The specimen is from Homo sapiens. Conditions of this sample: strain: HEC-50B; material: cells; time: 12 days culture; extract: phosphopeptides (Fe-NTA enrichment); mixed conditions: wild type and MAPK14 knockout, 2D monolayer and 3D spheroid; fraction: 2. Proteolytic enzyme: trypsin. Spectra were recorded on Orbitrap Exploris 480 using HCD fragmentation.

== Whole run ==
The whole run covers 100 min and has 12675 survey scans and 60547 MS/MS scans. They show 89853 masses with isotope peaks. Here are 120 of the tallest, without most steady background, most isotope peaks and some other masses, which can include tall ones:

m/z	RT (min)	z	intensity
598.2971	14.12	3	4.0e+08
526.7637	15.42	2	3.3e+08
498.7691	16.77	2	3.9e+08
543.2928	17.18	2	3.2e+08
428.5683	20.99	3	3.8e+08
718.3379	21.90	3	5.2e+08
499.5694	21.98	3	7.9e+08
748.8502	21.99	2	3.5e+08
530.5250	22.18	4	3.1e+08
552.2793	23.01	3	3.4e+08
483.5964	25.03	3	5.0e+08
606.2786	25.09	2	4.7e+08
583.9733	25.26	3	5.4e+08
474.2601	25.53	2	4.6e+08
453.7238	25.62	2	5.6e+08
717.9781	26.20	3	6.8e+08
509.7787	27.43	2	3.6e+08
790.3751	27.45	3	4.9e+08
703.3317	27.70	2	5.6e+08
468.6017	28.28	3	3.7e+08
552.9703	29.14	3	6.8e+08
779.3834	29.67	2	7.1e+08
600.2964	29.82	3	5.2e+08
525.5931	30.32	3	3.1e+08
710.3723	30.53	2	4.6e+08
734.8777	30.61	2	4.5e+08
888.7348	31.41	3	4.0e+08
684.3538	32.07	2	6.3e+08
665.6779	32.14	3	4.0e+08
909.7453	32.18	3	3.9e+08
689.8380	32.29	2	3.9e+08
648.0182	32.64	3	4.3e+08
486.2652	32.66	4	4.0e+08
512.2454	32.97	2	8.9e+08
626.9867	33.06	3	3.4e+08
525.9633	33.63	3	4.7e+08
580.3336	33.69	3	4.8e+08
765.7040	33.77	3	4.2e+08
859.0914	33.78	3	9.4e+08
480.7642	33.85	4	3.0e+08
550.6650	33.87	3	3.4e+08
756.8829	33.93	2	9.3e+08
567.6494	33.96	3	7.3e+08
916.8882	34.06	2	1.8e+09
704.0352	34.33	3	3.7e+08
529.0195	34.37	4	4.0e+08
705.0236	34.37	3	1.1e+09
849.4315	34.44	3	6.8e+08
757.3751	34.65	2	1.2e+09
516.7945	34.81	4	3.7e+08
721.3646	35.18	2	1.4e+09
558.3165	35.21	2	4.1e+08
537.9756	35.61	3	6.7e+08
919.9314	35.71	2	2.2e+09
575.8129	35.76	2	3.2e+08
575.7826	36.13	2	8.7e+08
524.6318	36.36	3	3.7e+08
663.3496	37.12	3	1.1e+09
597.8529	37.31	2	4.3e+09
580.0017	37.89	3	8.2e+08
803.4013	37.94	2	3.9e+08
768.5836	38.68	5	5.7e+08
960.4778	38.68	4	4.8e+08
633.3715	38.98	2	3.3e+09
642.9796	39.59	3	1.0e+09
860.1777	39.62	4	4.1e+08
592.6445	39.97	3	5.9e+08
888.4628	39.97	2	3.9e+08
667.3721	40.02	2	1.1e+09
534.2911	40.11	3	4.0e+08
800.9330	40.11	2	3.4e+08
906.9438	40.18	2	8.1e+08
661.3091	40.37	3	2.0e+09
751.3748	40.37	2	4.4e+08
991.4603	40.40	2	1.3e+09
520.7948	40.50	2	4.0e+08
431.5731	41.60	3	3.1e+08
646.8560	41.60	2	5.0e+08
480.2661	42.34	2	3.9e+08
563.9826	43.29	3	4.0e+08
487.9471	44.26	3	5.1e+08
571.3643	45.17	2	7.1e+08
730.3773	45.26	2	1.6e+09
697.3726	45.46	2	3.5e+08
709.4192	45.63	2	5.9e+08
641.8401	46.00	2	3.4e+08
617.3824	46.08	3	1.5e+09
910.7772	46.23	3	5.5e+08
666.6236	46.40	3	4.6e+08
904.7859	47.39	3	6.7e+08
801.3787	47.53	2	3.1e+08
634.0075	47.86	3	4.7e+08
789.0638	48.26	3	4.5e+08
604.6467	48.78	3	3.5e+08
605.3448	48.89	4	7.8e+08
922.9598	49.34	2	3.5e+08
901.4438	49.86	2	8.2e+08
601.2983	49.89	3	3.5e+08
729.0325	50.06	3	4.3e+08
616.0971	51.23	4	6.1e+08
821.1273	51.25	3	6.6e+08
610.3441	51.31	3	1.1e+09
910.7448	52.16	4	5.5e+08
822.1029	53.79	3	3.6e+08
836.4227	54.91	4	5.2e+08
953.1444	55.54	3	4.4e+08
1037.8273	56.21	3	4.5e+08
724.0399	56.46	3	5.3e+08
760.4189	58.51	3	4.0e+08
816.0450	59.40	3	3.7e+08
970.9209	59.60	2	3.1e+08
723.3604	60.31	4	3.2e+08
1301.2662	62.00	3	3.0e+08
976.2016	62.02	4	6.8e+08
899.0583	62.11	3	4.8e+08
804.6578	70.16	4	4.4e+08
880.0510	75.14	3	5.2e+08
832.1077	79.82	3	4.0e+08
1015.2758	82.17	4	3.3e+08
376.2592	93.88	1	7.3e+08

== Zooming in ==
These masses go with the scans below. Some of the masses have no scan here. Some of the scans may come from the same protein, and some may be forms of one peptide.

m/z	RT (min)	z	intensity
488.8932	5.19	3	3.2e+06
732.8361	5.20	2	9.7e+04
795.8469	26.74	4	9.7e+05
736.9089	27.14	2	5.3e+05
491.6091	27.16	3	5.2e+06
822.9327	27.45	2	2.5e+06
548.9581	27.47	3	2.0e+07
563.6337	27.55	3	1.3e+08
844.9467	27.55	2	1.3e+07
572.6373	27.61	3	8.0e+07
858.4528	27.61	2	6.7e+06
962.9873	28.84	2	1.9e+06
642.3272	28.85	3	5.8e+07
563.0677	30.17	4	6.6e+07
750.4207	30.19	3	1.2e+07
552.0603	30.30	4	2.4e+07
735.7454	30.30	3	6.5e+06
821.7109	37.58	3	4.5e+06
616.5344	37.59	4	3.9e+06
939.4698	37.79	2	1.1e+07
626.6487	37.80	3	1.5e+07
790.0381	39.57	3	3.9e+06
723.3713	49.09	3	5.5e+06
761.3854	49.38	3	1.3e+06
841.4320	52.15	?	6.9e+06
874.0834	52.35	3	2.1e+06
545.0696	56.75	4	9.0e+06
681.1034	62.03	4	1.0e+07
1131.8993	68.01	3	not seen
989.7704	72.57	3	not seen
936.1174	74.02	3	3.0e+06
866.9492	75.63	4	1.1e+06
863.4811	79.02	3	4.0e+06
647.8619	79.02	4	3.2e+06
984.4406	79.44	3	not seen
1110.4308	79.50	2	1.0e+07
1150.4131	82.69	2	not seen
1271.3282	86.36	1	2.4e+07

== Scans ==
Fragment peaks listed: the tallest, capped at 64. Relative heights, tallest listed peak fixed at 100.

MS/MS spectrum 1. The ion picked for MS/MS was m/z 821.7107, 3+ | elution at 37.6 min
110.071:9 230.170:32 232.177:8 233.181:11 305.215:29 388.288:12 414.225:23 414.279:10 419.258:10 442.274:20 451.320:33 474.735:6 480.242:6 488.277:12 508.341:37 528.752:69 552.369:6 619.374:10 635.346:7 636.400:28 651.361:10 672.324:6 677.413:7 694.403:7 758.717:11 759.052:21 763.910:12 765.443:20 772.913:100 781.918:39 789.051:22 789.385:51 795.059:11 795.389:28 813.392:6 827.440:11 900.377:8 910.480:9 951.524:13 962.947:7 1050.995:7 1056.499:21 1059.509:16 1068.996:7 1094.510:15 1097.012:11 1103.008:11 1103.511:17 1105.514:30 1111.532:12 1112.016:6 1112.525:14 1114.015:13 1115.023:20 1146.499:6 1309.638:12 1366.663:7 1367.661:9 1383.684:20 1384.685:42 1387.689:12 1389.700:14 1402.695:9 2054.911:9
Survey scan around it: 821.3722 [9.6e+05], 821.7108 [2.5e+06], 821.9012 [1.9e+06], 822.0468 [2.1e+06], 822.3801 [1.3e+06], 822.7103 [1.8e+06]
Fragment ions: {"110.07": "H immonium", "305.22": "cleaved tag", "414.23": "b5²⁺", "414.28": "a1", "442.27": "b1", "451.32": "y1", "508.34": "y2", "528.75": "b7-H3PO4²⁺", "619.37": "y3-NH3", "636.40": "y3", "694.40": "b4-H2O", "765.44": "y4", "789.05": "p-H3PO4³⁺", "789.39": "p-H3PO4³⁺ iso1", "827.44": "b5", "951.52": "y5", "1056.50": "b7-H3PO4"}
What it could be:
- [TMTpro]-HGGRDC[Carbamidomethyl]S[Phospho]PTC[Carbamidomethyl]WEQGK[TMTpro] (99%)
From: Inactive tyrosine-protein kinase PRAG1 (PRAG1, Q86YV5)

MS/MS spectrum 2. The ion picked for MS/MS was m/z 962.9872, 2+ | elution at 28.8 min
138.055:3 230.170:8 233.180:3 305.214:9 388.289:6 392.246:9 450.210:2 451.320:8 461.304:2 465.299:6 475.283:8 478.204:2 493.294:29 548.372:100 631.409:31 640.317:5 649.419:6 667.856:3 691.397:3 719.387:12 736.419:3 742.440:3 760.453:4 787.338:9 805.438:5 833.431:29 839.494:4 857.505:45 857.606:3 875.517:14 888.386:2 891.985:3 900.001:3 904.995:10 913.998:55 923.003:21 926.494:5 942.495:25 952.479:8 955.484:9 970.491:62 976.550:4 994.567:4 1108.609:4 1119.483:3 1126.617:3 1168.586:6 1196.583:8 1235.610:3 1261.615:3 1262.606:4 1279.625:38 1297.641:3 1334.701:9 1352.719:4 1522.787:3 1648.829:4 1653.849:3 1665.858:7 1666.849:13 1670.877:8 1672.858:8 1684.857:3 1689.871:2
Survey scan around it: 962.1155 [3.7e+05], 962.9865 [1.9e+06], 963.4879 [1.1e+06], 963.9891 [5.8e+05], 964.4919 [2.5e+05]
Fragment ions: {"305.21": "cleaved tag", "392.25": "b1", "451.32": "y1", "465.30": "a2", "475.28": "b2-H2O", "478.20": "internal PENH", "493.29": "b2", "548.37": "y2", "631.41": "y3-H3PO4", "640.32": "b9-H3PO4²⁺", "667.86": "y9-H3PO4²⁺", "691.40": "a4", "719.39": "b4", "760.45": "y4-H3PO4", "805.44": "a5", "833.43": "b5", "857.51": "y5-H3PO4", "914.00": "p-H3PO4²⁺", "942.50": "a6", "952.48": "b6-H2O", "955.48": "y5", "970.49": "b6", "994.57": "y6-H3PO4", "1108.61": "y7-H3PO4", "1168.59": "a8", "1196.58": "b8", "1279.63": "b9-H3PO4", "1334.70": "y9-H3PO4"}
What it could be:
- [TMTpro]-STPENHPET[Phospho]PK[TMTpro] (99%)
From: Nipped-B-like protein (NIPBL, Q6KC79)

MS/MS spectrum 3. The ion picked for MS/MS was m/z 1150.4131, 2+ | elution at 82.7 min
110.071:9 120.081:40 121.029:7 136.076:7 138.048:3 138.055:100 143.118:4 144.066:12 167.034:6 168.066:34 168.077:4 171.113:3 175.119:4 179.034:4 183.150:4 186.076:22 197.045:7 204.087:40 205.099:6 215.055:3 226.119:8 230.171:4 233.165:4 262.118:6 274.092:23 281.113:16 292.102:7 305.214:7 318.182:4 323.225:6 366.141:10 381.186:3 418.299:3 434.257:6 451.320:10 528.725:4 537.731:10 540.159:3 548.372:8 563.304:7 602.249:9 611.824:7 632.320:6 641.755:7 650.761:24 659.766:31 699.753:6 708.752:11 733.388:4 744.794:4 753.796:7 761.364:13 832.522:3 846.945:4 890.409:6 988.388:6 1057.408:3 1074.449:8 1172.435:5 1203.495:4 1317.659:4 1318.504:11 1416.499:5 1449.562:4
Fragment ions: {"120.08": "F immonium", "281.11": "y2", "305.21": "cleaved tag", "434.26": "b1", "563.30": "b2", "632.32": "b3-H3PO4", "761.36": "b4-H3PO4", "890.41": "b5-H3PO4", "988.39": "b5", "1057.41": "b6-H3PO4", "1172.44": "b7-H3PO4", "1416.50": "b9-H3PO4"}
What it could be:
- [TMTpro]-EES[Phospho]EES[Phospho]DEDMGFGLFD (99%)
From: Putative ribosomal protein uL10-like (RPLP0P6, Q8NHW5) (or a close relative)

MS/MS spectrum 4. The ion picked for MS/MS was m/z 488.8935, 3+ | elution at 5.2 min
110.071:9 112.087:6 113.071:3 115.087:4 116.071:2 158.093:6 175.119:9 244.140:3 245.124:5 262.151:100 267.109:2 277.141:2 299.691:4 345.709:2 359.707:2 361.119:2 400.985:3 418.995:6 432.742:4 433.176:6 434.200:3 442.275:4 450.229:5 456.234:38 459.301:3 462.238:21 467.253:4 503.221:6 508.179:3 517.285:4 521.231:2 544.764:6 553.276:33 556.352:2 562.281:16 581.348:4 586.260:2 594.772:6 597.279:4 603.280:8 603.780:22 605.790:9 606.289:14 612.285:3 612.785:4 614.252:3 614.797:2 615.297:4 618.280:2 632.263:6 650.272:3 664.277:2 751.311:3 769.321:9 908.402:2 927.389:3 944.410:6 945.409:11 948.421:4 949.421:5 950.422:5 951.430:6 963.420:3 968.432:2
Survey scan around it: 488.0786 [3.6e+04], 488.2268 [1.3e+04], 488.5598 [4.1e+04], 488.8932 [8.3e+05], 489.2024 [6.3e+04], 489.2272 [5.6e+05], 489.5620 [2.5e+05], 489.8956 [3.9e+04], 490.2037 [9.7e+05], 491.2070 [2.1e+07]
Fragment ions: {"110.07": "H immonium", "112.09": "R-NH3 immonium", "158.09": "y1-NH3", "175.12": "y1", "244.14": "y2-H2O", "245.12": "y2-NH3", "262.15": "y2", "267.11": "internal HE", "299.69": "b2²⁺", "359.71": "b3-NH3²⁺", "432.74": "b4²⁺", "434.20": "y4", "442.28": "b1", "456.23": "p-H3PO4³⁺", "467.25": "b5-H3PO4²⁺", "503.22": "y5-H3PO4", "553.28": "b7-H3PO4²⁺", "581.35": "b2-NH3", "632.26": "y6-H3PO4", "769.32": "y7-H3PO4"}
What it could be:
- [TMTpro]-HRHES[Phospho]GDSR (99%)
From: Nipped-B-like protein (NIPBL, Q6KC79)

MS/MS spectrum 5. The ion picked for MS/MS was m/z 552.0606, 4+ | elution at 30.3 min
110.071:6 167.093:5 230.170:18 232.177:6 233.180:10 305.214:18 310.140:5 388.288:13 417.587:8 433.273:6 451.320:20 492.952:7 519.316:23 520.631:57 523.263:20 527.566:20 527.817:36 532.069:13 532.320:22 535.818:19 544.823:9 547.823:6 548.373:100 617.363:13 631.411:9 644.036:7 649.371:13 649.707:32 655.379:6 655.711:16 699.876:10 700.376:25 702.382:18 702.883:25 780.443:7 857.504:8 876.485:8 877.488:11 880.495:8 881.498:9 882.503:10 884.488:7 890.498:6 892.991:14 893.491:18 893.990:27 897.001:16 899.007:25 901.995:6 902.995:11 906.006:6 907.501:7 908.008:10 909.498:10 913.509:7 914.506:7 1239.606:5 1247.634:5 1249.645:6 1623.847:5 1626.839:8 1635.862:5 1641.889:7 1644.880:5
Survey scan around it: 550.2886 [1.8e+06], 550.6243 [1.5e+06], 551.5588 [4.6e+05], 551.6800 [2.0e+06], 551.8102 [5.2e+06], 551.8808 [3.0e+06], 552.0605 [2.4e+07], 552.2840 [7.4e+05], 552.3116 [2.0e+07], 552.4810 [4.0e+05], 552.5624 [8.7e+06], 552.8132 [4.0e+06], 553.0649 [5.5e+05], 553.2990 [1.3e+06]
Fragment ions: {"305.21": "cleaved tag", "417.59": "b6³⁺", "433.27": "b1", "451.32": "y1", "492.95": "b8³⁺", "519.32": "b4²⁺", "527.57": "p-H3PO4⁴⁺", "527.82": "p-H3PO4⁴⁺ iso1", "535.82": "y7-H3PO4²⁺", "547.82": "b5²⁺", "548.37": "y2", "617.36": "b6-NH3²⁺", "631.41": "y3-H3PO4", "780.44": "b9-H3PO4²⁺", "857.50": "y5-H3PO4"}
What it could be:
- [TMTpro]-QK[TMTpro]GDGRPET[Phospho]PK[TMTpro] (99%)
From: Nipped-B-like protein (NIPBL, Q6KC79)

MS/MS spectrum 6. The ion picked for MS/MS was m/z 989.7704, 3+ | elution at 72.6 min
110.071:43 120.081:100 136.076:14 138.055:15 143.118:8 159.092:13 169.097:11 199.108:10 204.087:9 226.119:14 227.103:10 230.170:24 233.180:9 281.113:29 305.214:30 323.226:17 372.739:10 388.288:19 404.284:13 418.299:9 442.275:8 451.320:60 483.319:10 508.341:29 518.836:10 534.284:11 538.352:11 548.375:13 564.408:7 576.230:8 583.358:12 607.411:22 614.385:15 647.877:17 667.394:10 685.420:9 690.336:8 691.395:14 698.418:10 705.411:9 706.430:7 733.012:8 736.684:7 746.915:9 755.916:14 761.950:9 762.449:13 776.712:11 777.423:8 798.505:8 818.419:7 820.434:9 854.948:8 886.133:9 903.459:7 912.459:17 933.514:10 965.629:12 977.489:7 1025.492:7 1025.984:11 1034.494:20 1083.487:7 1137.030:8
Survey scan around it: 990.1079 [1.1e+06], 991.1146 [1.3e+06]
Fragment ions: {"120.08": "F immonium", "281.11": "y2", "305.21": "cleaved tag", "404.28": "b1", "518.84": "b4²⁺", "583.36": "b5²⁺", "647.88": "b6²⁺", "691.40": "b7²⁺", "746.92": "b8-H2O²⁺", "755.92": "b8²⁺", "820.43": "b9²⁺", "854.95": "b10-H3PO4²⁺", "912.46": "b11-H3PO4²⁺", "1034.49": "b13-H3PO4²⁺", "1083.49": "b13²⁺"}
What it could be:
- [TMTpro]-VEAK[TMTpro]EESEES[Phospho]DEDM[Oxidation]GFGLFD (95%)
From: Putative ribosomal protein uL10-like (RPLP0P6, Q8NHW5) (or a close relative)

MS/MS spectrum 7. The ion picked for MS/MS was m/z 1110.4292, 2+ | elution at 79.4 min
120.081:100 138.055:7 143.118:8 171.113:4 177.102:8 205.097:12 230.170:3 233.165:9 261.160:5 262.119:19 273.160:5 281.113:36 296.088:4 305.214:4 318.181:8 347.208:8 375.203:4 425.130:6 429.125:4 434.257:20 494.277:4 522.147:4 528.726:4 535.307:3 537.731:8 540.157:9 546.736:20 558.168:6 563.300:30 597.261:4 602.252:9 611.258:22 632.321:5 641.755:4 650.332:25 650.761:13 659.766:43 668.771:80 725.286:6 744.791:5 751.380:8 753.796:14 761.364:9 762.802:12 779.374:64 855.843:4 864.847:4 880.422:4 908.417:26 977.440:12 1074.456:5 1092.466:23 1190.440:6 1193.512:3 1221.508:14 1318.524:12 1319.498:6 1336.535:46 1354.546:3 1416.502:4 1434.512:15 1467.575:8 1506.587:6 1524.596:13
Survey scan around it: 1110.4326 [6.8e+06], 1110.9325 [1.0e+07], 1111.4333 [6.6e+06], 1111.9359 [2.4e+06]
Relative to scan 3, this peptide measures about 79.97 Da lighter. Shared peaks include scan 3's b1, b2 and y2. Shifted by that mass: scan 3's b5 to 908.42.
Fragment ions: {"120.08": "F immonium", "143.12": "internal GL-CO", "171.11": "internal GL", "177.10": "internal GF-CO", "205.10": "internal GF", "233.17": "internal LF-CO", "261.16": "internal LF", "262.12": "internal GFG", "281.11": "y2", "305.21": "cleaved tag", "318.18": "internal FGL", "375.20": "internal GFGL", "434.26": "b1", "535.31": "a2", "563.30": "b2", "632.32": "b3-H2O", "650.33": "b3", "751.38": "a4", "761.36": "b4-H2O", "779.37": "b4", "880.42": "a5", "908.42": "b5", "977.44": "b6-H3PO4", "1092.47": "b7-H3PO4", "1190.44": "b7", "1221.51": "b8-H3PO4", "1336.54": "b9-H3PO4", "1416.50": "b9-H2O", "1434.51": "b9", "1467.58": "b10-H3PO4", "1524.60": "b11-H3PO4"}
What it could be:
- [TMTpro]-EESEES[Phospho]DEDMGFGLFD (99%)
From: Putative ribosomal protein uL10-like (RPLP0P6, Q8NHW5) (or a close relative)

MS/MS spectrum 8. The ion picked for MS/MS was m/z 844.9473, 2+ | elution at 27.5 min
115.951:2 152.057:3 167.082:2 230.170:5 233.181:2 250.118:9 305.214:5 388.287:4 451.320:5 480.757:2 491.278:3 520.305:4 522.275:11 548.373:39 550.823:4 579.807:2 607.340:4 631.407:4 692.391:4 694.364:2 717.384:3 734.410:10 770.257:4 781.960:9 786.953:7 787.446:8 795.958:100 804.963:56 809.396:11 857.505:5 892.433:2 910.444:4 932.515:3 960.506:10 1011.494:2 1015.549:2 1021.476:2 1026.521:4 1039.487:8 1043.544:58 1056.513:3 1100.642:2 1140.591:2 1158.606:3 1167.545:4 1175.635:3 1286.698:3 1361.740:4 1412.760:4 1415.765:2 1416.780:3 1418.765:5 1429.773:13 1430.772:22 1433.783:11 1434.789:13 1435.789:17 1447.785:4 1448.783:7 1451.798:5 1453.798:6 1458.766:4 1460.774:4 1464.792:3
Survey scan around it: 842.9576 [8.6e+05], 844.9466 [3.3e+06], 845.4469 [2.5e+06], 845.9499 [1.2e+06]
Fragment ions: {"305.21": "cleaved tag", "451.32": "y1", "480.76": "b6²⁺", "491.28": "b2", "522.28": "b7-H3PO4²⁺", "548.37": "y2", "550.82": "y7-H3PO4²⁺", "631.41": "y3-H3PO4", "717.38": "b4-NH3", "734.41": "b4", "795.96": "p-H3PO4²⁺", "857.51": "y5-H3PO4", "932.52": "a6", "960.51": "b6", "1043.54": "b7-H3PO4", "1100.64": "y7-H3PO4", "1140.59": "b8-H3PO4"}
What it could be:
- [TMTpro]-GESRPET[Phospho]PK[TMTpro] (99%)
From: Nipped-B-like protein (NIPBL, Q6KC79)

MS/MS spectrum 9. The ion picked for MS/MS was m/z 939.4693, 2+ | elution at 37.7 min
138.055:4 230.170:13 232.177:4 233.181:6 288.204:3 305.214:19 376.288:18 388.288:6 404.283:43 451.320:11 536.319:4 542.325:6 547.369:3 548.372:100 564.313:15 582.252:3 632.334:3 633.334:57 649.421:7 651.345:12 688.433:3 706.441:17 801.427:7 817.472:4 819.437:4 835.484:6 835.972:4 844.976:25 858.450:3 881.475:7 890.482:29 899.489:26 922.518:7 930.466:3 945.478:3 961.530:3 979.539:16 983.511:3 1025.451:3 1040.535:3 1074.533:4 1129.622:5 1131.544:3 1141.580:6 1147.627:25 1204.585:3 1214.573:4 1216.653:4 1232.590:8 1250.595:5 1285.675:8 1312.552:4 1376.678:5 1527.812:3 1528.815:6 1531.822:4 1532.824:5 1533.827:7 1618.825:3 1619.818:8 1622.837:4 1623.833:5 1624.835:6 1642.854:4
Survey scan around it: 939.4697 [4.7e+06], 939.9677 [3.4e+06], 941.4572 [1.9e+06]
Fragment ions: {"305.21": "cleaved tag", "376.29": "a1", "404.28": "b1", "451.32": "y1", "536.32": "a2", "548.37": "y2", "564.31": "b2", "633.33": "b3-H3PO4", "649.42": "y3", "688.43": "y4-H2O", "706.44": "y4", "801.43": "b5-H3PO4", "817.47": "y5-H2O", "835.48": "y5", "858.45": "b6-H3PO4", "890.48": "p-H3PO4²⁺", "922.52": "y6", "930.47": "p-H2O²⁺", "945.48": "b7-H3PO4", "961.53": "y7-H2O", "979.54": "y7", "1025.45": "b7-H2O", "1129.62": "y9-H2O", "1131.54": "b9-H3PO4", "1147.63": "y9", "1216.65": "y10-H3PO4", "1232.59": "b10-H3PO4", "1312.55": "b10-H2O", "1376.68": "y11-H3PO4"}
What it could be:
- [TMTpro]-VC[Carbamidomethyl]S[Phospho]PAGSEGTPK[TMTpro] (99%)
From: Nipped-B-like protein (NIPBL, Q6KC79)

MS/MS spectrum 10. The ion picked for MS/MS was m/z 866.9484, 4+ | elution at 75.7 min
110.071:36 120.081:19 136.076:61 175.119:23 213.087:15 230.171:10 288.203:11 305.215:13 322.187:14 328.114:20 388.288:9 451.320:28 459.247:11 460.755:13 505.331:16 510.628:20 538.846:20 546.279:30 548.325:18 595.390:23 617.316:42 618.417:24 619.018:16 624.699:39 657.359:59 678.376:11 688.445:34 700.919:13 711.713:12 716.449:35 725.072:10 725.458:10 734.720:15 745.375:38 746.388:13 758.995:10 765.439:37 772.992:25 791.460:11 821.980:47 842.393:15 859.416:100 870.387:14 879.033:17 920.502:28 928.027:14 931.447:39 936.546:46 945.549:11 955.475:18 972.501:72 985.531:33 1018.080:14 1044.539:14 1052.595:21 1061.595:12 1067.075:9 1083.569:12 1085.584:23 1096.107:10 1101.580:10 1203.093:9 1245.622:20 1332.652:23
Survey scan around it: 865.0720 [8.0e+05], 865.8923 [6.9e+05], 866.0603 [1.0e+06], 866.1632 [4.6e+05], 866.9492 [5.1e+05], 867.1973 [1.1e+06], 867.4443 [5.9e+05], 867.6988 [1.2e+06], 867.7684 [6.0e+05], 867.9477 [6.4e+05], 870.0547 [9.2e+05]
Fragment ions: {"110.07": "H immonium", "120.08": "F immonium", "136.08": "Y immonium", "175.12": "y1", "213.09": "internal PD", "305.22": "cleaved tag", "322.19": "y2", "328.11": "internal PDD", "459.25": "y3", "510.63": "b7³⁺", "538.85": "b4-H3PO4²⁺", "546.28": "y4", "548.33": "b8³⁺", "595.39": "b5-H3PO4²⁺", "617.32": "y5", "619.02": "b10³⁺", "657.36": "b11³⁺", "700.92": "b6²⁺", "711.71": "b12³⁺", "716.45": "b7-H3PO4²⁺", "745.38": "y6", "765.44": "b7²⁺", "772.99": "b8-H3PO4²⁺", "821.98": "b8²⁺", "842.39": "y7-NH3", "859.42": "y7", "879.03": "b10-H3PO4²⁺", "928.03": "b10²⁺", "936.55": "b11-H3PO4²⁺", "955.48": "y8-NH3", "972.50": "y8", "985.53": "b11²⁺", "1018.08": "b12-H3PO4²⁺", "1061.60": "b13-H3PO4²⁺", "1067.08": "b12²⁺", "1085.58": "y9", "1101.58": "b13-H2O²⁺", "1245.62": "y10", "1332.65": "y11"}
What it could be:
- [TMTpro]-K[TMTpro]RNS[Phospho]LIELPDDYSC[Carbamidomethyl]LLNQASHFR (99%)
From: E3 ubiquitin-protein ligase UBR1 (UBR1, Q8IWV7)

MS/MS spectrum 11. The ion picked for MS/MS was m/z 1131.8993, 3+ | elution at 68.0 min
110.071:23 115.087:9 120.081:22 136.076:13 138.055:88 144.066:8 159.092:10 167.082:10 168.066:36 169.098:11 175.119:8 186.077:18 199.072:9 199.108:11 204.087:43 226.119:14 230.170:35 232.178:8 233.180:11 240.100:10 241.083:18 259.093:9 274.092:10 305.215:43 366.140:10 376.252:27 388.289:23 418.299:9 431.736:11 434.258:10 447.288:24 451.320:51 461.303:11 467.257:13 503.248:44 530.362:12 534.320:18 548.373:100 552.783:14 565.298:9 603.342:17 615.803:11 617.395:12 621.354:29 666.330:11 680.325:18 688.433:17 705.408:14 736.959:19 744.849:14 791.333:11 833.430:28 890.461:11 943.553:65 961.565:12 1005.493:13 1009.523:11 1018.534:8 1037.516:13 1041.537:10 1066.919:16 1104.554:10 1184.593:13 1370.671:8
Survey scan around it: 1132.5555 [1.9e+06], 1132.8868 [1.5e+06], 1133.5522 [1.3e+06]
Fragment ions: {"120.08": "F immonium", "159.09": "W immonium", "305.22": "cleaved tag", "376.25": "b1", "447.29": "b2", "451.32": "y1", "530.36": "y2-H2O", "534.32": "b3", "548.37": "y2", "603.34": "b4-H2O", "617.40": "y3-H3PO4", "621.35": "b4", "688.43": "y4-H3PO4", "736.96": "y9-H3PO4²⁺", "833.43": "b6", "890.46": "b7", "943.55": "y7-H3PO4", "1009.52": "a8", "1037.52": "b8", "1041.54": "y7", "1184.59": "b9", "1370.67": "b10"}
What it could be:
- [TMTpro]-AASSPDGFFWTQGS[Phospho]PK[TMTpro]PGTAS[Phospho]PK[TMTpro] (90%)
- [TMTpro]-AASSPDGFFWT[Phospho]QGSPK[TMTpro]PGTAS[Phospho]PK[TMTpro] (10%)
The site of the modification is ambiguous.
From: Inactive tyrosine-protein kinase PRAG1 (PRAG1, Q86YV5)

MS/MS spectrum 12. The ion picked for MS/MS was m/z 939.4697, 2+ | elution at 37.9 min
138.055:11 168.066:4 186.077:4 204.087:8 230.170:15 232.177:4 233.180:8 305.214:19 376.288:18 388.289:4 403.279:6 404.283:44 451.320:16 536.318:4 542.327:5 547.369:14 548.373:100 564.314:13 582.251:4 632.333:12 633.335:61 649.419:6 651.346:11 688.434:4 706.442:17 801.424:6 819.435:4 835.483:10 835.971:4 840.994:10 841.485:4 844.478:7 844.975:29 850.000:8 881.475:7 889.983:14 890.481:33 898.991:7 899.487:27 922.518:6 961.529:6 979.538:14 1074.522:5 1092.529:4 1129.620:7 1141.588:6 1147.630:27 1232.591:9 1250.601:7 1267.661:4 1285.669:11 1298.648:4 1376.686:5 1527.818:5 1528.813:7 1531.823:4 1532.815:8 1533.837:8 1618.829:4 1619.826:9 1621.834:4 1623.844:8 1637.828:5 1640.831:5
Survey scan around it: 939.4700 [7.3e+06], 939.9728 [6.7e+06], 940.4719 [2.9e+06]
Same precursor as scan 9 and at about the same time. Shared peaks include scan 9's y1, y2, y3, y4, y5, y6, y7 and y9.
Fragment ions: {"305.21": "cleaved tag", "376.29": "a1", "404.28": "b1", "451.32": "y1", "536.32": "a2", "548.37": "y2", "564.31": "b2", "633.34": "b3-H3PO4", "649.42": "y3", "688.43": "y4-H2O", "706.44": "y4", "801.42": "b5-H3PO4", "835.48": "y5", "890.48": "p-H3PO4²⁺", "922.52": "y6", "961.53": "y7-H2O", "979.54": "y7", "1074.52": "b8-H3PO4", "1129.62": "y9-H2O", "1147.63": "y9", "1232.59": "b10-H3PO4", "1376.69": "y11-H3PO4"}
What it could be:
- [TMTpro]-VC[Carbamidomethyl]S[Phospho]PAGSEGTPK[TMTpro] (99%)
From: Nipped-B-like protein (NIPBL, Q6KC79)

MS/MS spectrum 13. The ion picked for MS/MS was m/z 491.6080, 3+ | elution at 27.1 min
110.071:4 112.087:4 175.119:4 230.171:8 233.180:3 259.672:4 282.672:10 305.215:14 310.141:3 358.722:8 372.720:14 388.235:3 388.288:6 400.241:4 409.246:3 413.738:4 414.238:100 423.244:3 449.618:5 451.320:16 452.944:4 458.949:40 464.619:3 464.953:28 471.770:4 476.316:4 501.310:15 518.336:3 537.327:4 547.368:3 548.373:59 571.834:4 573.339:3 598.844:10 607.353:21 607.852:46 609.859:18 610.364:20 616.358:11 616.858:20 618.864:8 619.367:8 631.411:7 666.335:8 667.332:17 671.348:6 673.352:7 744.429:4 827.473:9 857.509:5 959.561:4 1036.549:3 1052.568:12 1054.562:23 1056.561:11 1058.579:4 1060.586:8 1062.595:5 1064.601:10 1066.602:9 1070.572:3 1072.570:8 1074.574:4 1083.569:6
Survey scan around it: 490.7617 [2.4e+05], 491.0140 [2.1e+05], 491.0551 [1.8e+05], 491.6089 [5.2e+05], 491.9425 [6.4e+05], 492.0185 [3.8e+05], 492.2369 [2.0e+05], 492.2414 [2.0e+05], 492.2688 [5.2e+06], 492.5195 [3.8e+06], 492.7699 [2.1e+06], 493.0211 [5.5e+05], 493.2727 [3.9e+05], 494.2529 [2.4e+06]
Fragment ions: {"112.09": "R-NH3 immonium", "259.67": "b2²⁺", "305.22": "cleaved tag", "372.72": "b4²⁺", "414.24": "b5-H3PO4²⁺", "451.32": "y1", "458.95": "p-H3PO4³⁺", "501.31": "b2-NH3", "518.34": "b2", "548.37": "y2", "631.41": "y3-H3PO4", "744.43": "b4", "827.47": "b5-H3PO4", "857.51": "y5-H3PO4"}
What it could be:
- [TMTpro]-GRPET[Phospho]PK[TMTpro] (95%)
From: Nipped-B-like protein (NIPBL, Q6KC79)

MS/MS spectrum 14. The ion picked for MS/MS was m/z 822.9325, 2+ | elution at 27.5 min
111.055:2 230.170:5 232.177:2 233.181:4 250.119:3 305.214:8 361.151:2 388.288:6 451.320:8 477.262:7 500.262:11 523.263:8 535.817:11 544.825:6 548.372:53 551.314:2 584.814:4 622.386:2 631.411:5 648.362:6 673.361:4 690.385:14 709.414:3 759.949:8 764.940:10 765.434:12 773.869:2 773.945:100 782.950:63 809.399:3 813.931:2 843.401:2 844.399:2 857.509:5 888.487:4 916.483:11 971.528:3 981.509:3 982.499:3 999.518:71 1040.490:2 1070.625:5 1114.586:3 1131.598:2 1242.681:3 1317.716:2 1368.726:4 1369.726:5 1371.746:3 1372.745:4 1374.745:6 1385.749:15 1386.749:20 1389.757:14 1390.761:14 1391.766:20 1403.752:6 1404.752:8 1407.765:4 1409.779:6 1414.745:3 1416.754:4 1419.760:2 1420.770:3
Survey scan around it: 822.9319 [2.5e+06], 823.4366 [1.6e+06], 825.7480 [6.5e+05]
Relative to scan 13, the neutral mass is about 172.05 Da heavier. Shared peaks include that scan's y1 and y2. Shifted by that mass: scan 13's b2 to 690.39 (b4 here), b4 to 916.48 (b6 here).
Fragment ions: {"305.21": "cleaved tag", "451.32": "y1", "477.26": "b2", "500.26": "b7-H3PO4²⁺", "535.82": "y7-H3PO4²⁺", "548.37": "y2", "631.41": "y3-H3PO4", "673.36": "b4-NH3", "690.39": "b4", "773.95": "p-H3PO4²⁺", "813.93": "p-H2O²⁺", "857.51": "y5-H3PO4", "888.49": "a6", "916.48": "b6", "999.52": "b7-H3PO4", "1070.63": "y7-H3PO4"}
What it could be:
- [TMTpro]-GDGRPET[Phospho]PK[TMTpro] (99%)
From: Nipped-B-like protein (NIPBL, Q6KC79)

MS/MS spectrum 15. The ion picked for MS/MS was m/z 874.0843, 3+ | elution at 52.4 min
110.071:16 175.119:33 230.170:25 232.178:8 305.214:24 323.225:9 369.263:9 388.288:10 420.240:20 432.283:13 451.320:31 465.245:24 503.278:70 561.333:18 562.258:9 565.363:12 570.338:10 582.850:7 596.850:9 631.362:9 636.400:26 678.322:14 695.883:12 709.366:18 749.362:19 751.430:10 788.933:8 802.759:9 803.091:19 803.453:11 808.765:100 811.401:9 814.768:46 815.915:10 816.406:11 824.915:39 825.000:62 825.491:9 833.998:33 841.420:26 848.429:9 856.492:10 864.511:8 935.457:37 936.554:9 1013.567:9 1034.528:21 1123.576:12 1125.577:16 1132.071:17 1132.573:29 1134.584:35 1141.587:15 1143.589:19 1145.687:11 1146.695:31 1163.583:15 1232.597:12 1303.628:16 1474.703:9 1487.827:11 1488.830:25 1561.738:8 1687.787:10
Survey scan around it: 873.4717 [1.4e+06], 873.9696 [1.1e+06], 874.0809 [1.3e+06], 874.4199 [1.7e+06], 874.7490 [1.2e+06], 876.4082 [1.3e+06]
Fragment ions: {"175.12": "y1", "305.21": "cleaved tag", "369.26": "b1²⁺", "432.28": "b3-H3PO4²⁺", "561.33": "b6-H3PO4²⁺", "596.85": "b7-H3PO4²⁺", "678.32": "y5", "749.36": "y6", "841.42": "p-H3PO4³⁺", "848.43": "y7", "935.46": "y8", "1034.53": "y9", "1163.58": "y10", "1232.60": "y11-H3PO4", "1303.63": "y12-H3PO4", "1474.70": "y14-H3PO4", "1561.74": "y15-H3PO4"}
What it could be:
- [TMTpro]-K[TMTpro]GS[Phospho]SGNAS[Phospho]EVSVAC[Carbamidomethyl]LTER (95%)
From: Cytospin-A (SPECC1L, Q69YQ0)

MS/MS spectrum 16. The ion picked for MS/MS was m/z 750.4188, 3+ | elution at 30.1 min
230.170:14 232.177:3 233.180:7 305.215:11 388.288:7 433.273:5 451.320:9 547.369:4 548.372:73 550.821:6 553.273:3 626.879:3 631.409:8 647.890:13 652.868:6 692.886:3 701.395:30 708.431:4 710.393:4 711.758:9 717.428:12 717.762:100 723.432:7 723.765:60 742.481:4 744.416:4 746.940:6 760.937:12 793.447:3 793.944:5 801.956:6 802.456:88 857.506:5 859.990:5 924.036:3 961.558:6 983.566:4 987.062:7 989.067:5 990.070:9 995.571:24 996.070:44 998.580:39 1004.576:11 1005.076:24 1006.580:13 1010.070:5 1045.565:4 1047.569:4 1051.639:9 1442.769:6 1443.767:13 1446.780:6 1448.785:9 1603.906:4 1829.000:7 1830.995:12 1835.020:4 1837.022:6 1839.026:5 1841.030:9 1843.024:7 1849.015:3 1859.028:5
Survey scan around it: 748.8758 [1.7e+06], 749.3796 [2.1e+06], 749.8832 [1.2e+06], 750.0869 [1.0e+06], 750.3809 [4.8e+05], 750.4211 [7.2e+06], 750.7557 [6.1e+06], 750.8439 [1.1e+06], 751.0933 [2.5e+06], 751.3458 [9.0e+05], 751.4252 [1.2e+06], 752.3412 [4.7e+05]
Compared with scan 8, this peptide measures about 560.35 Da heavier. Shared peaks include scan 8's y1 and y2. Shifted by that mass, divided by the ion's charge: that scan's b2 to 1051.64 (b4 here), b6²⁺ to 760.94 (b8²⁺ here).
Fragment ions: {"305.22": "cleaved tag", "433.27": "b1", "451.32": "y1", "548.37": "y2", "550.82": "y7-H3PO4²⁺", "631.41": "y3-H3PO4", "647.89": "b6²⁺", "717.76": "p-H3PO4³⁺", "744.42": "p-H2O³⁺", "760.94": "b8²⁺", "802.46": "b9-H3PO4²⁺", "857.51": "y5-H3PO4", "1051.64": "b4", "1603.91": "b9-H3PO4"}
What it could be:
- [TMTpro]-QK[TMTpro]GESRPET[Phospho]PK[TMTpro] (99%)
From: Nipped-B-like protein (NIPBL, Q6KC79)

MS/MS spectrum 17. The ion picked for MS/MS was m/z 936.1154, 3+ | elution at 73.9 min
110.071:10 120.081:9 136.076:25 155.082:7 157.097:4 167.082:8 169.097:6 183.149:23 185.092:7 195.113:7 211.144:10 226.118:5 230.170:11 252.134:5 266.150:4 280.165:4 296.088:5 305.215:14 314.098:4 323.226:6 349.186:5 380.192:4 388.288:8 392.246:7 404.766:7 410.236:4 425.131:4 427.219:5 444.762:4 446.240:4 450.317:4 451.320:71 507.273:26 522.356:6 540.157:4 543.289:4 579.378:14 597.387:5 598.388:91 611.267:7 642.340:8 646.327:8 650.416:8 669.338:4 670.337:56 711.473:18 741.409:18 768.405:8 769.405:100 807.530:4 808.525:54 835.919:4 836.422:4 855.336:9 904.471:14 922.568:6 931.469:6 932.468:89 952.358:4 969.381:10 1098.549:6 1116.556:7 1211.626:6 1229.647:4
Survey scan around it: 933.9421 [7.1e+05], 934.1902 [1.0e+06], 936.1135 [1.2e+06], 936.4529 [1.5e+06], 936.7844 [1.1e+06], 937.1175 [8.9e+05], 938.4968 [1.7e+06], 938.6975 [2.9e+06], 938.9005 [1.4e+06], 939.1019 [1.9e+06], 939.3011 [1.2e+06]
Fragment ions: {"120.08": "F immonium", "136.08": "Y immonium", "157.10": "internal PS-CO", "167.08": "internal PS-H2O", "183.15": "internal PI-CO", "185.09": "internal PS", "211.14": "internal PI", "305.22": "cleaved tag", "392.25": "b1", "404.77": "y4²⁺", "427.22": "internal PSLE", "451.32": "y1", "507.27": "b2", "598.39": "y2", "642.34": "a3", "670.34": "b3", "711.47": "y3", "741.41": "a4", "769.41": "b4", "808.53": "y4", "904.47": "a5", "922.57": "y5", "932.47": "b5", "1098.55": "b7-H2O", "1116.56": "b7", "1211.63": "b8-H2O", "1229.65": "b8"}
What it could be:
- [TMTpro]-SDYVYPSLES[Phospho]DEDNPIFK[TMTpro] (95%)
From: Lysine-specific demethylase PHF2 (PHF2, O75151)

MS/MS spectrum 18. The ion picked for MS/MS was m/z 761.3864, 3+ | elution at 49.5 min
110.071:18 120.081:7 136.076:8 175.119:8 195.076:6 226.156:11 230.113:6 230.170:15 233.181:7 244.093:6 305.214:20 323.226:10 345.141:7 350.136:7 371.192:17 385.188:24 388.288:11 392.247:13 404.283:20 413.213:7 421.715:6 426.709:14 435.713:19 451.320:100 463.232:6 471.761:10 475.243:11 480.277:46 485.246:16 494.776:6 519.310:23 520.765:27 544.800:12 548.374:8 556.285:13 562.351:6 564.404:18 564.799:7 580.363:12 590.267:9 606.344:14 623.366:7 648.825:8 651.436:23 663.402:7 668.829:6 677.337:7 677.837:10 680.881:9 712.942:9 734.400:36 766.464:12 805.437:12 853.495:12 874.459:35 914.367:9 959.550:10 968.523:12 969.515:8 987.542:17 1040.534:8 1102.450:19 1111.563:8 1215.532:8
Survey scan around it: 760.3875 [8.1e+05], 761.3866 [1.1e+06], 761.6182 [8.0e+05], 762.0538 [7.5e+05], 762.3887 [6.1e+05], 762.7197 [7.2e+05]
Fragment ions: {"305.21": "cleaved tag", "345.14": "internal TQD", "404.28": "b1", "451.32": "y1", "519.31": "b2", "564.40": "y2", "606.34": "b3", "651.44": "y3", "734.40": "b4", "766.46": "y4", "805.44": "b5", "853.50": "y5", "874.46": "b6-H3PO4", "968.52": "y6", "987.54": "b7-H3PO4"}
What it could be:
- [TMTpro]-VDSQAS[Phospho]ITQDSDSIK[TMTpro] (90%)
- [TMTpro]-VDSQASIT[Phospho]QDSDSIK[TMTpro] (10%)
The site of the modification is ambiguous.
From: Nipped-B-like protein (NIPBL, Q6KC79)

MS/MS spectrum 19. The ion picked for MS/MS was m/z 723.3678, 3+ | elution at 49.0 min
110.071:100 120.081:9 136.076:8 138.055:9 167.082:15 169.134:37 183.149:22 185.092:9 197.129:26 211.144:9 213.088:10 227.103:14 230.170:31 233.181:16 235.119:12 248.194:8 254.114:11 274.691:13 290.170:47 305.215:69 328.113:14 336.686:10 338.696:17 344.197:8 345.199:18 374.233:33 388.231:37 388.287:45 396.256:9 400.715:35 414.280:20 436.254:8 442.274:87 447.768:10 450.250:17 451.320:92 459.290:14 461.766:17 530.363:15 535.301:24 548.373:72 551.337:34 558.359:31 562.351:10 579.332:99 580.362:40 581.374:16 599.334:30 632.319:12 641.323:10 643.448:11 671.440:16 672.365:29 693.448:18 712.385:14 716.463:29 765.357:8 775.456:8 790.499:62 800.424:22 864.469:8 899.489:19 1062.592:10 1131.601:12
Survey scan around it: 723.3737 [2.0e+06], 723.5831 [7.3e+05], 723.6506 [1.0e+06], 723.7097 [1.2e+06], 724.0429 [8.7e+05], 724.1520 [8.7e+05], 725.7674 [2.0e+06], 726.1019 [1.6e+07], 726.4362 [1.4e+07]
Fragment ions: {"110.07": "H immonium", "120.08": "F immonium", "169.13": "internal PV-CO", "183.15": "internal PL-CO", "185.09": "internal DP-CO", "197.13": "internal PV", "211.14": "internal PL", "213.09": "internal DP", "235.12": "internal HP", "290.17": "b2²⁺", "305.22": "cleaved tag", "338.70": "b3²⁺", "344.20": "internal PVF", "388.23": "b4²⁺", "414.28": "a1", "442.27": "b1", "451.32": "y1", "461.77": "b5²⁺", "551.34": "a2", "562.35": "y2-H2O", "579.33": "b2", "580.36": "y2", "693.45": "y3", "775.46": "b4", "790.50": "y4"}
What it could be:
- [TMTpro]-HHPVFS[Phospho]SSDPLEK[TMTpro] (35%)
- [TMTpro]-HHPVFSSS[Phospho]DPLEK[TMTpro] (30%)
- [TMTpro]-HHPVFSS[Phospho]SDPLEK[TMTpro] (25%)
The site of the modification is ambiguous.
From: Inactive tyrosine-protein kinase PRAG1 (PRAG1, Q86YV5)

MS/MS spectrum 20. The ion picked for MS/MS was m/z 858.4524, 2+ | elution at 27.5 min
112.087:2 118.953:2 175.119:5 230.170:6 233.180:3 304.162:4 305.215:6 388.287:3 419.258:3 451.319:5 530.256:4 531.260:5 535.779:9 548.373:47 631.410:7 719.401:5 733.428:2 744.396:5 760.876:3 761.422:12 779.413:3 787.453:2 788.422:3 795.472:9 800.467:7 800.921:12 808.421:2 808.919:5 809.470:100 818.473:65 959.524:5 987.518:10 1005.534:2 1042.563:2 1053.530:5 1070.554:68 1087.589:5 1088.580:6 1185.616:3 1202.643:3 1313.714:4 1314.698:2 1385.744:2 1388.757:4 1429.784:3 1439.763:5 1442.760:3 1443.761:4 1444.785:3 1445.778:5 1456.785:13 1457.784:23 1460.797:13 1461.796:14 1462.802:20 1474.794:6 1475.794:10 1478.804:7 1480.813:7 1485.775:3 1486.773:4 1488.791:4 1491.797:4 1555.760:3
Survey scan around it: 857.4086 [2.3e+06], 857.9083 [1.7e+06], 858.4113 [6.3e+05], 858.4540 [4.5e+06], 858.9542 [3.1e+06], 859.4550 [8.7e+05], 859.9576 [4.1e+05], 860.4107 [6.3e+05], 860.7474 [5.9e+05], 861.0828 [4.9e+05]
Compared with scan 13, the neutral mass is about 243.09 Da heavier. Recurring here: that scan's y1 and y2. Moved by the same mass: scan 13's b2 to 761.42 (b4 here), b4 to 987.52 (b6 here).
Fragment ions: {"112.09": "R-NH3 immonium", "305.22": "cleaved tag", "419.26": "b1", "451.32": "y1", "535.78": "b7-H3PO4²⁺", "548.37": "y2", "631.41": "y3-H3PO4", "733.43": "a4", "744.40": "b4-NH3", "761.42": "b4", "809.47": "p-H3PO4²⁺", "959.52": "a6", "987.52": "b6", "1070.55": "b7-H3PO4"}
What it could be:
- [TMTpro]-NEGRPET[Phospho]PK[TMTpro] (99%)
From: Nipped-B-like protein (NIPBL, Q6KC79)

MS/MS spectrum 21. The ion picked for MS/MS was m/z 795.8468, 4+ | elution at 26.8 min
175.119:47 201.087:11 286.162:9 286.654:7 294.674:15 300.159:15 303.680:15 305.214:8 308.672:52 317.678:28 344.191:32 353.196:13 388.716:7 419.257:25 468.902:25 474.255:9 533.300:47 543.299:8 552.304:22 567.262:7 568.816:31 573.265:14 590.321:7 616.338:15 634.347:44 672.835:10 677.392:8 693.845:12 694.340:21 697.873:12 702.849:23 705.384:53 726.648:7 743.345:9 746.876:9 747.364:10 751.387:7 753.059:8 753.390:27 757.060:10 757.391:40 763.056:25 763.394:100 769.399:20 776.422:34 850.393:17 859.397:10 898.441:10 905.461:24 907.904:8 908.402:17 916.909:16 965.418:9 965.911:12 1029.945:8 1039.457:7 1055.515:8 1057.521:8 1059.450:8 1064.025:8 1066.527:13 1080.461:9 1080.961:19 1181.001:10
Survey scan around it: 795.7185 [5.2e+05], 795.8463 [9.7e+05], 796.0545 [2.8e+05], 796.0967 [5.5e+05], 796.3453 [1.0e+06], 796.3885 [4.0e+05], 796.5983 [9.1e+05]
Fragment ions: {"175.12": "y1", "305.21": "cleaved tag", "419.26": "b1", "533.30": "b2", "543.30": "y11-H3PO4²⁺", "616.34": "b3-H2O", "634.35": "b3", "677.39": "a4", "693.85": "y14-H3PO4²⁺", "705.38": "b4", "776.42": "b5", "859.40": "y17-H3PO4²⁺", "905.46": "b6", "916.91": "y18-H3PO4²⁺"}
What it could be:
- [TMTpro]-NNTAAETEDDESDGEDRGGGTSGS[Phospho]LRR (40%)
- [TMTpro]-NNTAAETEDDESDGEDRGGGTS[Phospho]GSLRR (30%)
- [TMTpro]-NNTAAETEDDESDGEDRGGGT[Phospho]SGSLRR (15%)
The site of the modification is ambiguous.
From: Nipped-B-like protein (NIPBL, Q6KC79)

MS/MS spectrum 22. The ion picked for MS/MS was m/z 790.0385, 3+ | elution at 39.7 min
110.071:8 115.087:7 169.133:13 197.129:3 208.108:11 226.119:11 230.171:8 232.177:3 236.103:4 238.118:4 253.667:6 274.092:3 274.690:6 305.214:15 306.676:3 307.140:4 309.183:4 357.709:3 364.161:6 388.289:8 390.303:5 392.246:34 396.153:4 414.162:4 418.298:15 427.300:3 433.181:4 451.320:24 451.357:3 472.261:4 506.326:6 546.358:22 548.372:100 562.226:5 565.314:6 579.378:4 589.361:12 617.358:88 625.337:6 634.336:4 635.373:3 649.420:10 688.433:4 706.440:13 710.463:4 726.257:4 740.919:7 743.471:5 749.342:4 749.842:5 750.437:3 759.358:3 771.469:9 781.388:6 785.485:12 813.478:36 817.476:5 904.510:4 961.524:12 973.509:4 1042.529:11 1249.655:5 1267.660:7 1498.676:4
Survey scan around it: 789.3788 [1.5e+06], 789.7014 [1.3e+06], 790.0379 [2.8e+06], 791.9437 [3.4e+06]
Fragment ions: {"169.13": "internal PV-CO", "197.13": "internal PV", "226.12": "internal PQ", "274.69": "y2²⁺", "305.21": "cleaved tag", "392.25": "b1", "451.32": "y1", "548.37": "y2", "565.31": "y9-H3PO4²⁺", "589.36": "a3", "617.36": "b3", "649.42": "y3", "688.43": "y4-H2O", "706.44": "y4", "785.49": "a5", "813.48": "b5", "817.48": "y5-H2O", "904.51": "y6-H3PO4", "961.52": "y7-H3PO4", "973.51": "b6", "1042.53": "b7-H3PO4"}
What it could be:
- [TMTpro]-SPQPVC[Carbamidomethyl]S[Phospho]PAGS[Phospho]EGTPK[TMTpro] at M+1 (99%)
From: Nipped-B-like protein (NIPBL, Q6KC79)

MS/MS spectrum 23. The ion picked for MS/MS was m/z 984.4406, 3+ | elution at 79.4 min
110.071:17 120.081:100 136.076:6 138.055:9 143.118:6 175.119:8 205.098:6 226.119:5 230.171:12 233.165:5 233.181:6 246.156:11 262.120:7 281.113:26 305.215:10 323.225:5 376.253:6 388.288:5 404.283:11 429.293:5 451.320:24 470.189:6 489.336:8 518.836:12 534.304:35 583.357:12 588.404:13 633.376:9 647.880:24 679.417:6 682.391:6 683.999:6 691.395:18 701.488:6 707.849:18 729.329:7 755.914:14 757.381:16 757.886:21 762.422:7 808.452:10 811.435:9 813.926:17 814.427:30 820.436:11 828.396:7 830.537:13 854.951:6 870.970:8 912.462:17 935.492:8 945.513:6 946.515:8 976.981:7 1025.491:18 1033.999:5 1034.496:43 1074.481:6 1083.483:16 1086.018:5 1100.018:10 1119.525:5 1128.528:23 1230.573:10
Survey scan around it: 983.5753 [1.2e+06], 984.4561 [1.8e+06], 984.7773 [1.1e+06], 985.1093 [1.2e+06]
Against scan 6, this peptide measures about 15.99 Da lighter. Recurring here: that scan's b4²⁺, b5²⁺, b6²⁺, b7²⁺, b8²⁺, b9²⁺, b13²⁺ and y2.
Fragment ions: {"120.08": "F immonium", "205.10": "internal GF", "262.12": "internal GFG", "281.11": "y2", "305.22": "cleaved tag", "404.28": "b1", "518.84": "b4²⁺", "583.36": "b5²⁺", "647.88": "b6²⁺", "682.39": "b7-H2O²⁺", "691.40": "b7²⁺", "755.91": "b8²⁺", "811.44": "b9-H2O²⁺", "820.44": "b9²⁺", "854.95": "b10-H3PO4²⁺", "912.46": "b11-H3PO4²⁺", "976.98": "b12-H3PO4²⁺", "1034.50": "b13-H3PO4²⁺", "1074.48": "b13-H2O²⁺", "1083.48": "b13²⁺", "1100.02": "b14-H3PO4²⁺", "1128.53": "b15-H3PO4²⁺", "1230.57": "b17-H3PO4²⁺"}
What it could be:
- [TMTpro]-VEAK[TMTpro]EESEES[Phospho]DEDMGFGLFD (95%)
- [TMTpro]-VEAK[TMTpro]EES[Phospho]EESDEDMGFGLFD (5%)
The site of the modification is ambiguous.
From: Putative ribosomal protein uL10-like (RPLP0P6, Q8NHW5) (or a close relative)

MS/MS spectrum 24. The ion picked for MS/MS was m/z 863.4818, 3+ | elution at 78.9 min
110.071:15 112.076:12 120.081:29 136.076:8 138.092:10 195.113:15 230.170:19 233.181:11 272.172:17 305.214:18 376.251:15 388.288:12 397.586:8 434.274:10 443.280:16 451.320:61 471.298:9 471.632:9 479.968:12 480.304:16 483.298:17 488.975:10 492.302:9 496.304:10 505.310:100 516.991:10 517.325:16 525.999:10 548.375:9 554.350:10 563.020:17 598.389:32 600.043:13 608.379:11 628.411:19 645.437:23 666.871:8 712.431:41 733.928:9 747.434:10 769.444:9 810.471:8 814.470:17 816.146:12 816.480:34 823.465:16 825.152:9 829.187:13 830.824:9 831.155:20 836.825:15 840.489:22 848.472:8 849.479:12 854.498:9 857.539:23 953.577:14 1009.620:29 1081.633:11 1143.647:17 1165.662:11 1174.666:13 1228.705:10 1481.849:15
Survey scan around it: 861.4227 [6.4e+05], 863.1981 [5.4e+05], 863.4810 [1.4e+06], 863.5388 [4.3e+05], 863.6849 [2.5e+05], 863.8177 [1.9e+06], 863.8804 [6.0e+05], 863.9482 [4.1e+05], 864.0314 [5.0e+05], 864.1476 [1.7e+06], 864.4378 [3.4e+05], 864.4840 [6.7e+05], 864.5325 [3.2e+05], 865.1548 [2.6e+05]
Fragment ions: {"120.08": "F immonium", "195.11": "internal PP", "305.21": "cleaved tag", "376.25": "b1", "451.32": "y1", "505.31": "b7-H3PO4²⁺", "598.39": "y2", "628.41": "b3-NH3", "645.44": "b3", "712.43": "y3", "733.93": "b12-H3PO4²⁺", "769.44": "b13-H3PO4²⁺", "823.47": "y4-NH3", "830.82": "p-H3PO4³⁺", "831.16": "p-H3PO4³⁺ iso1", "840.49": "y4", "953.58": "y5", "1009.62": "b7-H3PO4", "1081.63": "y7", "1228.71": "y8", "1481.85": "y11"}
What it could be:
- [TMTpro]-ALRPPTS[Phospho]PGVFGALQNFK[TMTpro] (95%)
From: Lysine-specific demethylase PHF2 (PHF2, O75151)

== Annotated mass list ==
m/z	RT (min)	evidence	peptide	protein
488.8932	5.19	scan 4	[TMTpro]-HRHES[Phospho]GDSR	NIPBL
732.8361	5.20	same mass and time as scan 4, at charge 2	[TMTpro]-HRHES[Phospho]GDSR	NIPBL
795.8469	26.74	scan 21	[TMTpro]-NNTAAETEDDESDGEDRGGGTSGS[Phospho]LRR (site uncertain)	NIPBL
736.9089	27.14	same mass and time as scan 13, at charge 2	[TMTpro]-GRPET[Phospho]PK[TMTpro]	NIPBL
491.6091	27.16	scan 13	[TMTpro]-GRPET[Phospho]PK[TMTpro]	NIPBL
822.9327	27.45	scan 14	[TMTpro]-GDGRPET[Phospho]PK[TMTpro]	NIPBL
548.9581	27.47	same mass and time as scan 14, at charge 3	[TMTpro]-GDGRPET[Phospho]PK[TMTpro]	NIPBL
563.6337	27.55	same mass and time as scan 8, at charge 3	[TMTpro]-GESRPET[Phospho]PK[TMTpro]	NIPBL
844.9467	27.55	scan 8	[TMTpro]-GESRPET[Phospho]PK[TMTpro]	NIPBL
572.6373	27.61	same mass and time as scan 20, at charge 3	[TMTpro]-NEGRPET[Phospho]PK[TMTpro]	NIPBL
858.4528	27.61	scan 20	[TMTpro]-NEGRPET[Phospho]PK[TMTpro]	NIPBL
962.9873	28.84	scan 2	[TMTpro]-STPENHPET[Phospho]PK[TMTpro]	NIPBL
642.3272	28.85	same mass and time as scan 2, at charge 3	[TMTpro]-STPENHPET[Phospho]PK[TMTpro]	NIPBL
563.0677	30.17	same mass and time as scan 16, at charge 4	[TMTpro]-QK[TMTpro]GESRPET[Phospho]PK[TMTpro]	NIPBL
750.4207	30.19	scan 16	[TMTpro]-QK[TMTpro]GESRPET[Phospho]PK[TMTpro]	NIPBL
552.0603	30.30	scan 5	[TMTpro]-QK[TMTpro]GDGRPET[Phospho]PK[TMTpro]	NIPBL
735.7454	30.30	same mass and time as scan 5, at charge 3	[TMTpro]-QK[TMTpro]GDGRPET[Phospho]PK[TMTpro]	NIPBL
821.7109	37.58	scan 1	[TMTpro]-HGGRDC[Carbamidomethyl]S[Phospho]PTC[Carbamidomethyl]WEQGK[TMTpro]	PRAG1
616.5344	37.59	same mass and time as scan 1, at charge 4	[TMTpro]-HGGRDC[Carbamidomethyl]S[Phospho]PTC[Carbamidomethyl]WEQGK[TMTpro]	PRAG1
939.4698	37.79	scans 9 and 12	[TMTpro]-VC[Carbamidomethyl]S[Phospho]PAGSEGTPK[TMTpro]	NIPBL
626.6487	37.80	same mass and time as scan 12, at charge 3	[TMTpro]-VC[Carbamidomethyl]S[Phospho]PAGSEGTPK[TMTpro]	NIPBL
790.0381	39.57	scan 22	[TMTpro]-SPQPVC[Carbamidomethyl]S[Phospho]PAGS[Phospho]EGTPK[TMTpro] at M+1	NIPBL
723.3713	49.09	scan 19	[TMTpro]-HHPVFS[Phospho]SSDPLEK[TMTpro] (site uncertain)	PRAG1
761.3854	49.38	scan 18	[TMTpro]-VDSQAS[Phospho]ITQDSDSIK[TMTpro] (site uncertain)	NIPBL
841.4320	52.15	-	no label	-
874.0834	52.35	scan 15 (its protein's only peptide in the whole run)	[TMTpro]-K[TMTpro]GS[Phospho]SGNAS[Phospho]EVSVAC[Carbamidomethyl]LTER	SPECC1L (rests on one peptide)
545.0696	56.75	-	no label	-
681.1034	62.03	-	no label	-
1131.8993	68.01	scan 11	[TMTpro]-AASSPDGFFWTQGS[Phospho]PK[TMTpro]PGTAS[Phospho]PK[TMTpro] (site uncertain)	PRAG1
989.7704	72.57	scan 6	[TMTpro]-VEAK[TMTpro]EESEES[Phospho]DEDM[Oxidation]GFGLFD	RPLP0P6 (or a close relative)
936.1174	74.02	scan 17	[TMTpro]-SDYVYPSLES[Phospho]DEDNPIFK[TMTpro]	PHF2
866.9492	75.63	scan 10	[TMTpro]-K[TMTpro]RNS[Phospho]LIELPDDYSC[Carbamidomethyl]LLNQASHFR	UBR1
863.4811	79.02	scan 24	[TMTpro]-ALRPPTS[Phospho]PGVFGALQNFK[TMTpro]	PHF2
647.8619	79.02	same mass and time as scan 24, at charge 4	[TMTpro]-ALRPPTS[Phospho]PGVFGALQNFK[TMTpro]	PHF2
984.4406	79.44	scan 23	[TMTpro]-VEAK[TMTpro]EESEES[Phospho]DEDMGFGLFD (site uncertain)	RPLP0P6 (or a close relative)
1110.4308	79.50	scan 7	[TMTpro]-EESEES[Phospho]DEDMGFGLFD	RPLP0P6 (or a close relative)
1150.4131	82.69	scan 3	[TMTpro]-EES[Phospho]EES[Phospho]DEDMGFGLFD	RPLP0P6 (or a close relative)
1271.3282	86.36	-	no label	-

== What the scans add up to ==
- Scans 1, 11 and 19: 3 peptides of Inactive tyrosine-protein kinase PRAG1 (PRAG1, Q86YV5). These scans cover residues 279-293, 824-846 and 872-884 of its 1406 residues.
- Scans 2, 4, 5, 8, 9, 12, 13, 14, 16, 18, 20, 21 and 22: 12 peptides of Nipped-B-like protein (NIPBL, Q6KC79). These scans cover residues 274-289, 551-565, 591-601, 705-715, 727-737, 751-759, 870-878 and 2661-2687 of its 2804 residues.
- Scans 3, 6, 7 and 23: 2 peptides of Putative ribosomal protein uL10-like (RPLP0P6, Q8NHW5). These scans cover residues 298-317 of its 317 residues. Each could also come from a close relative.
- Scans 17 and 24: 2 peptides of Lysine-specific demethylase PHF2 (PHF2, O75151). These scans cover residues 649-666 and 873-890 of its 1096 residues.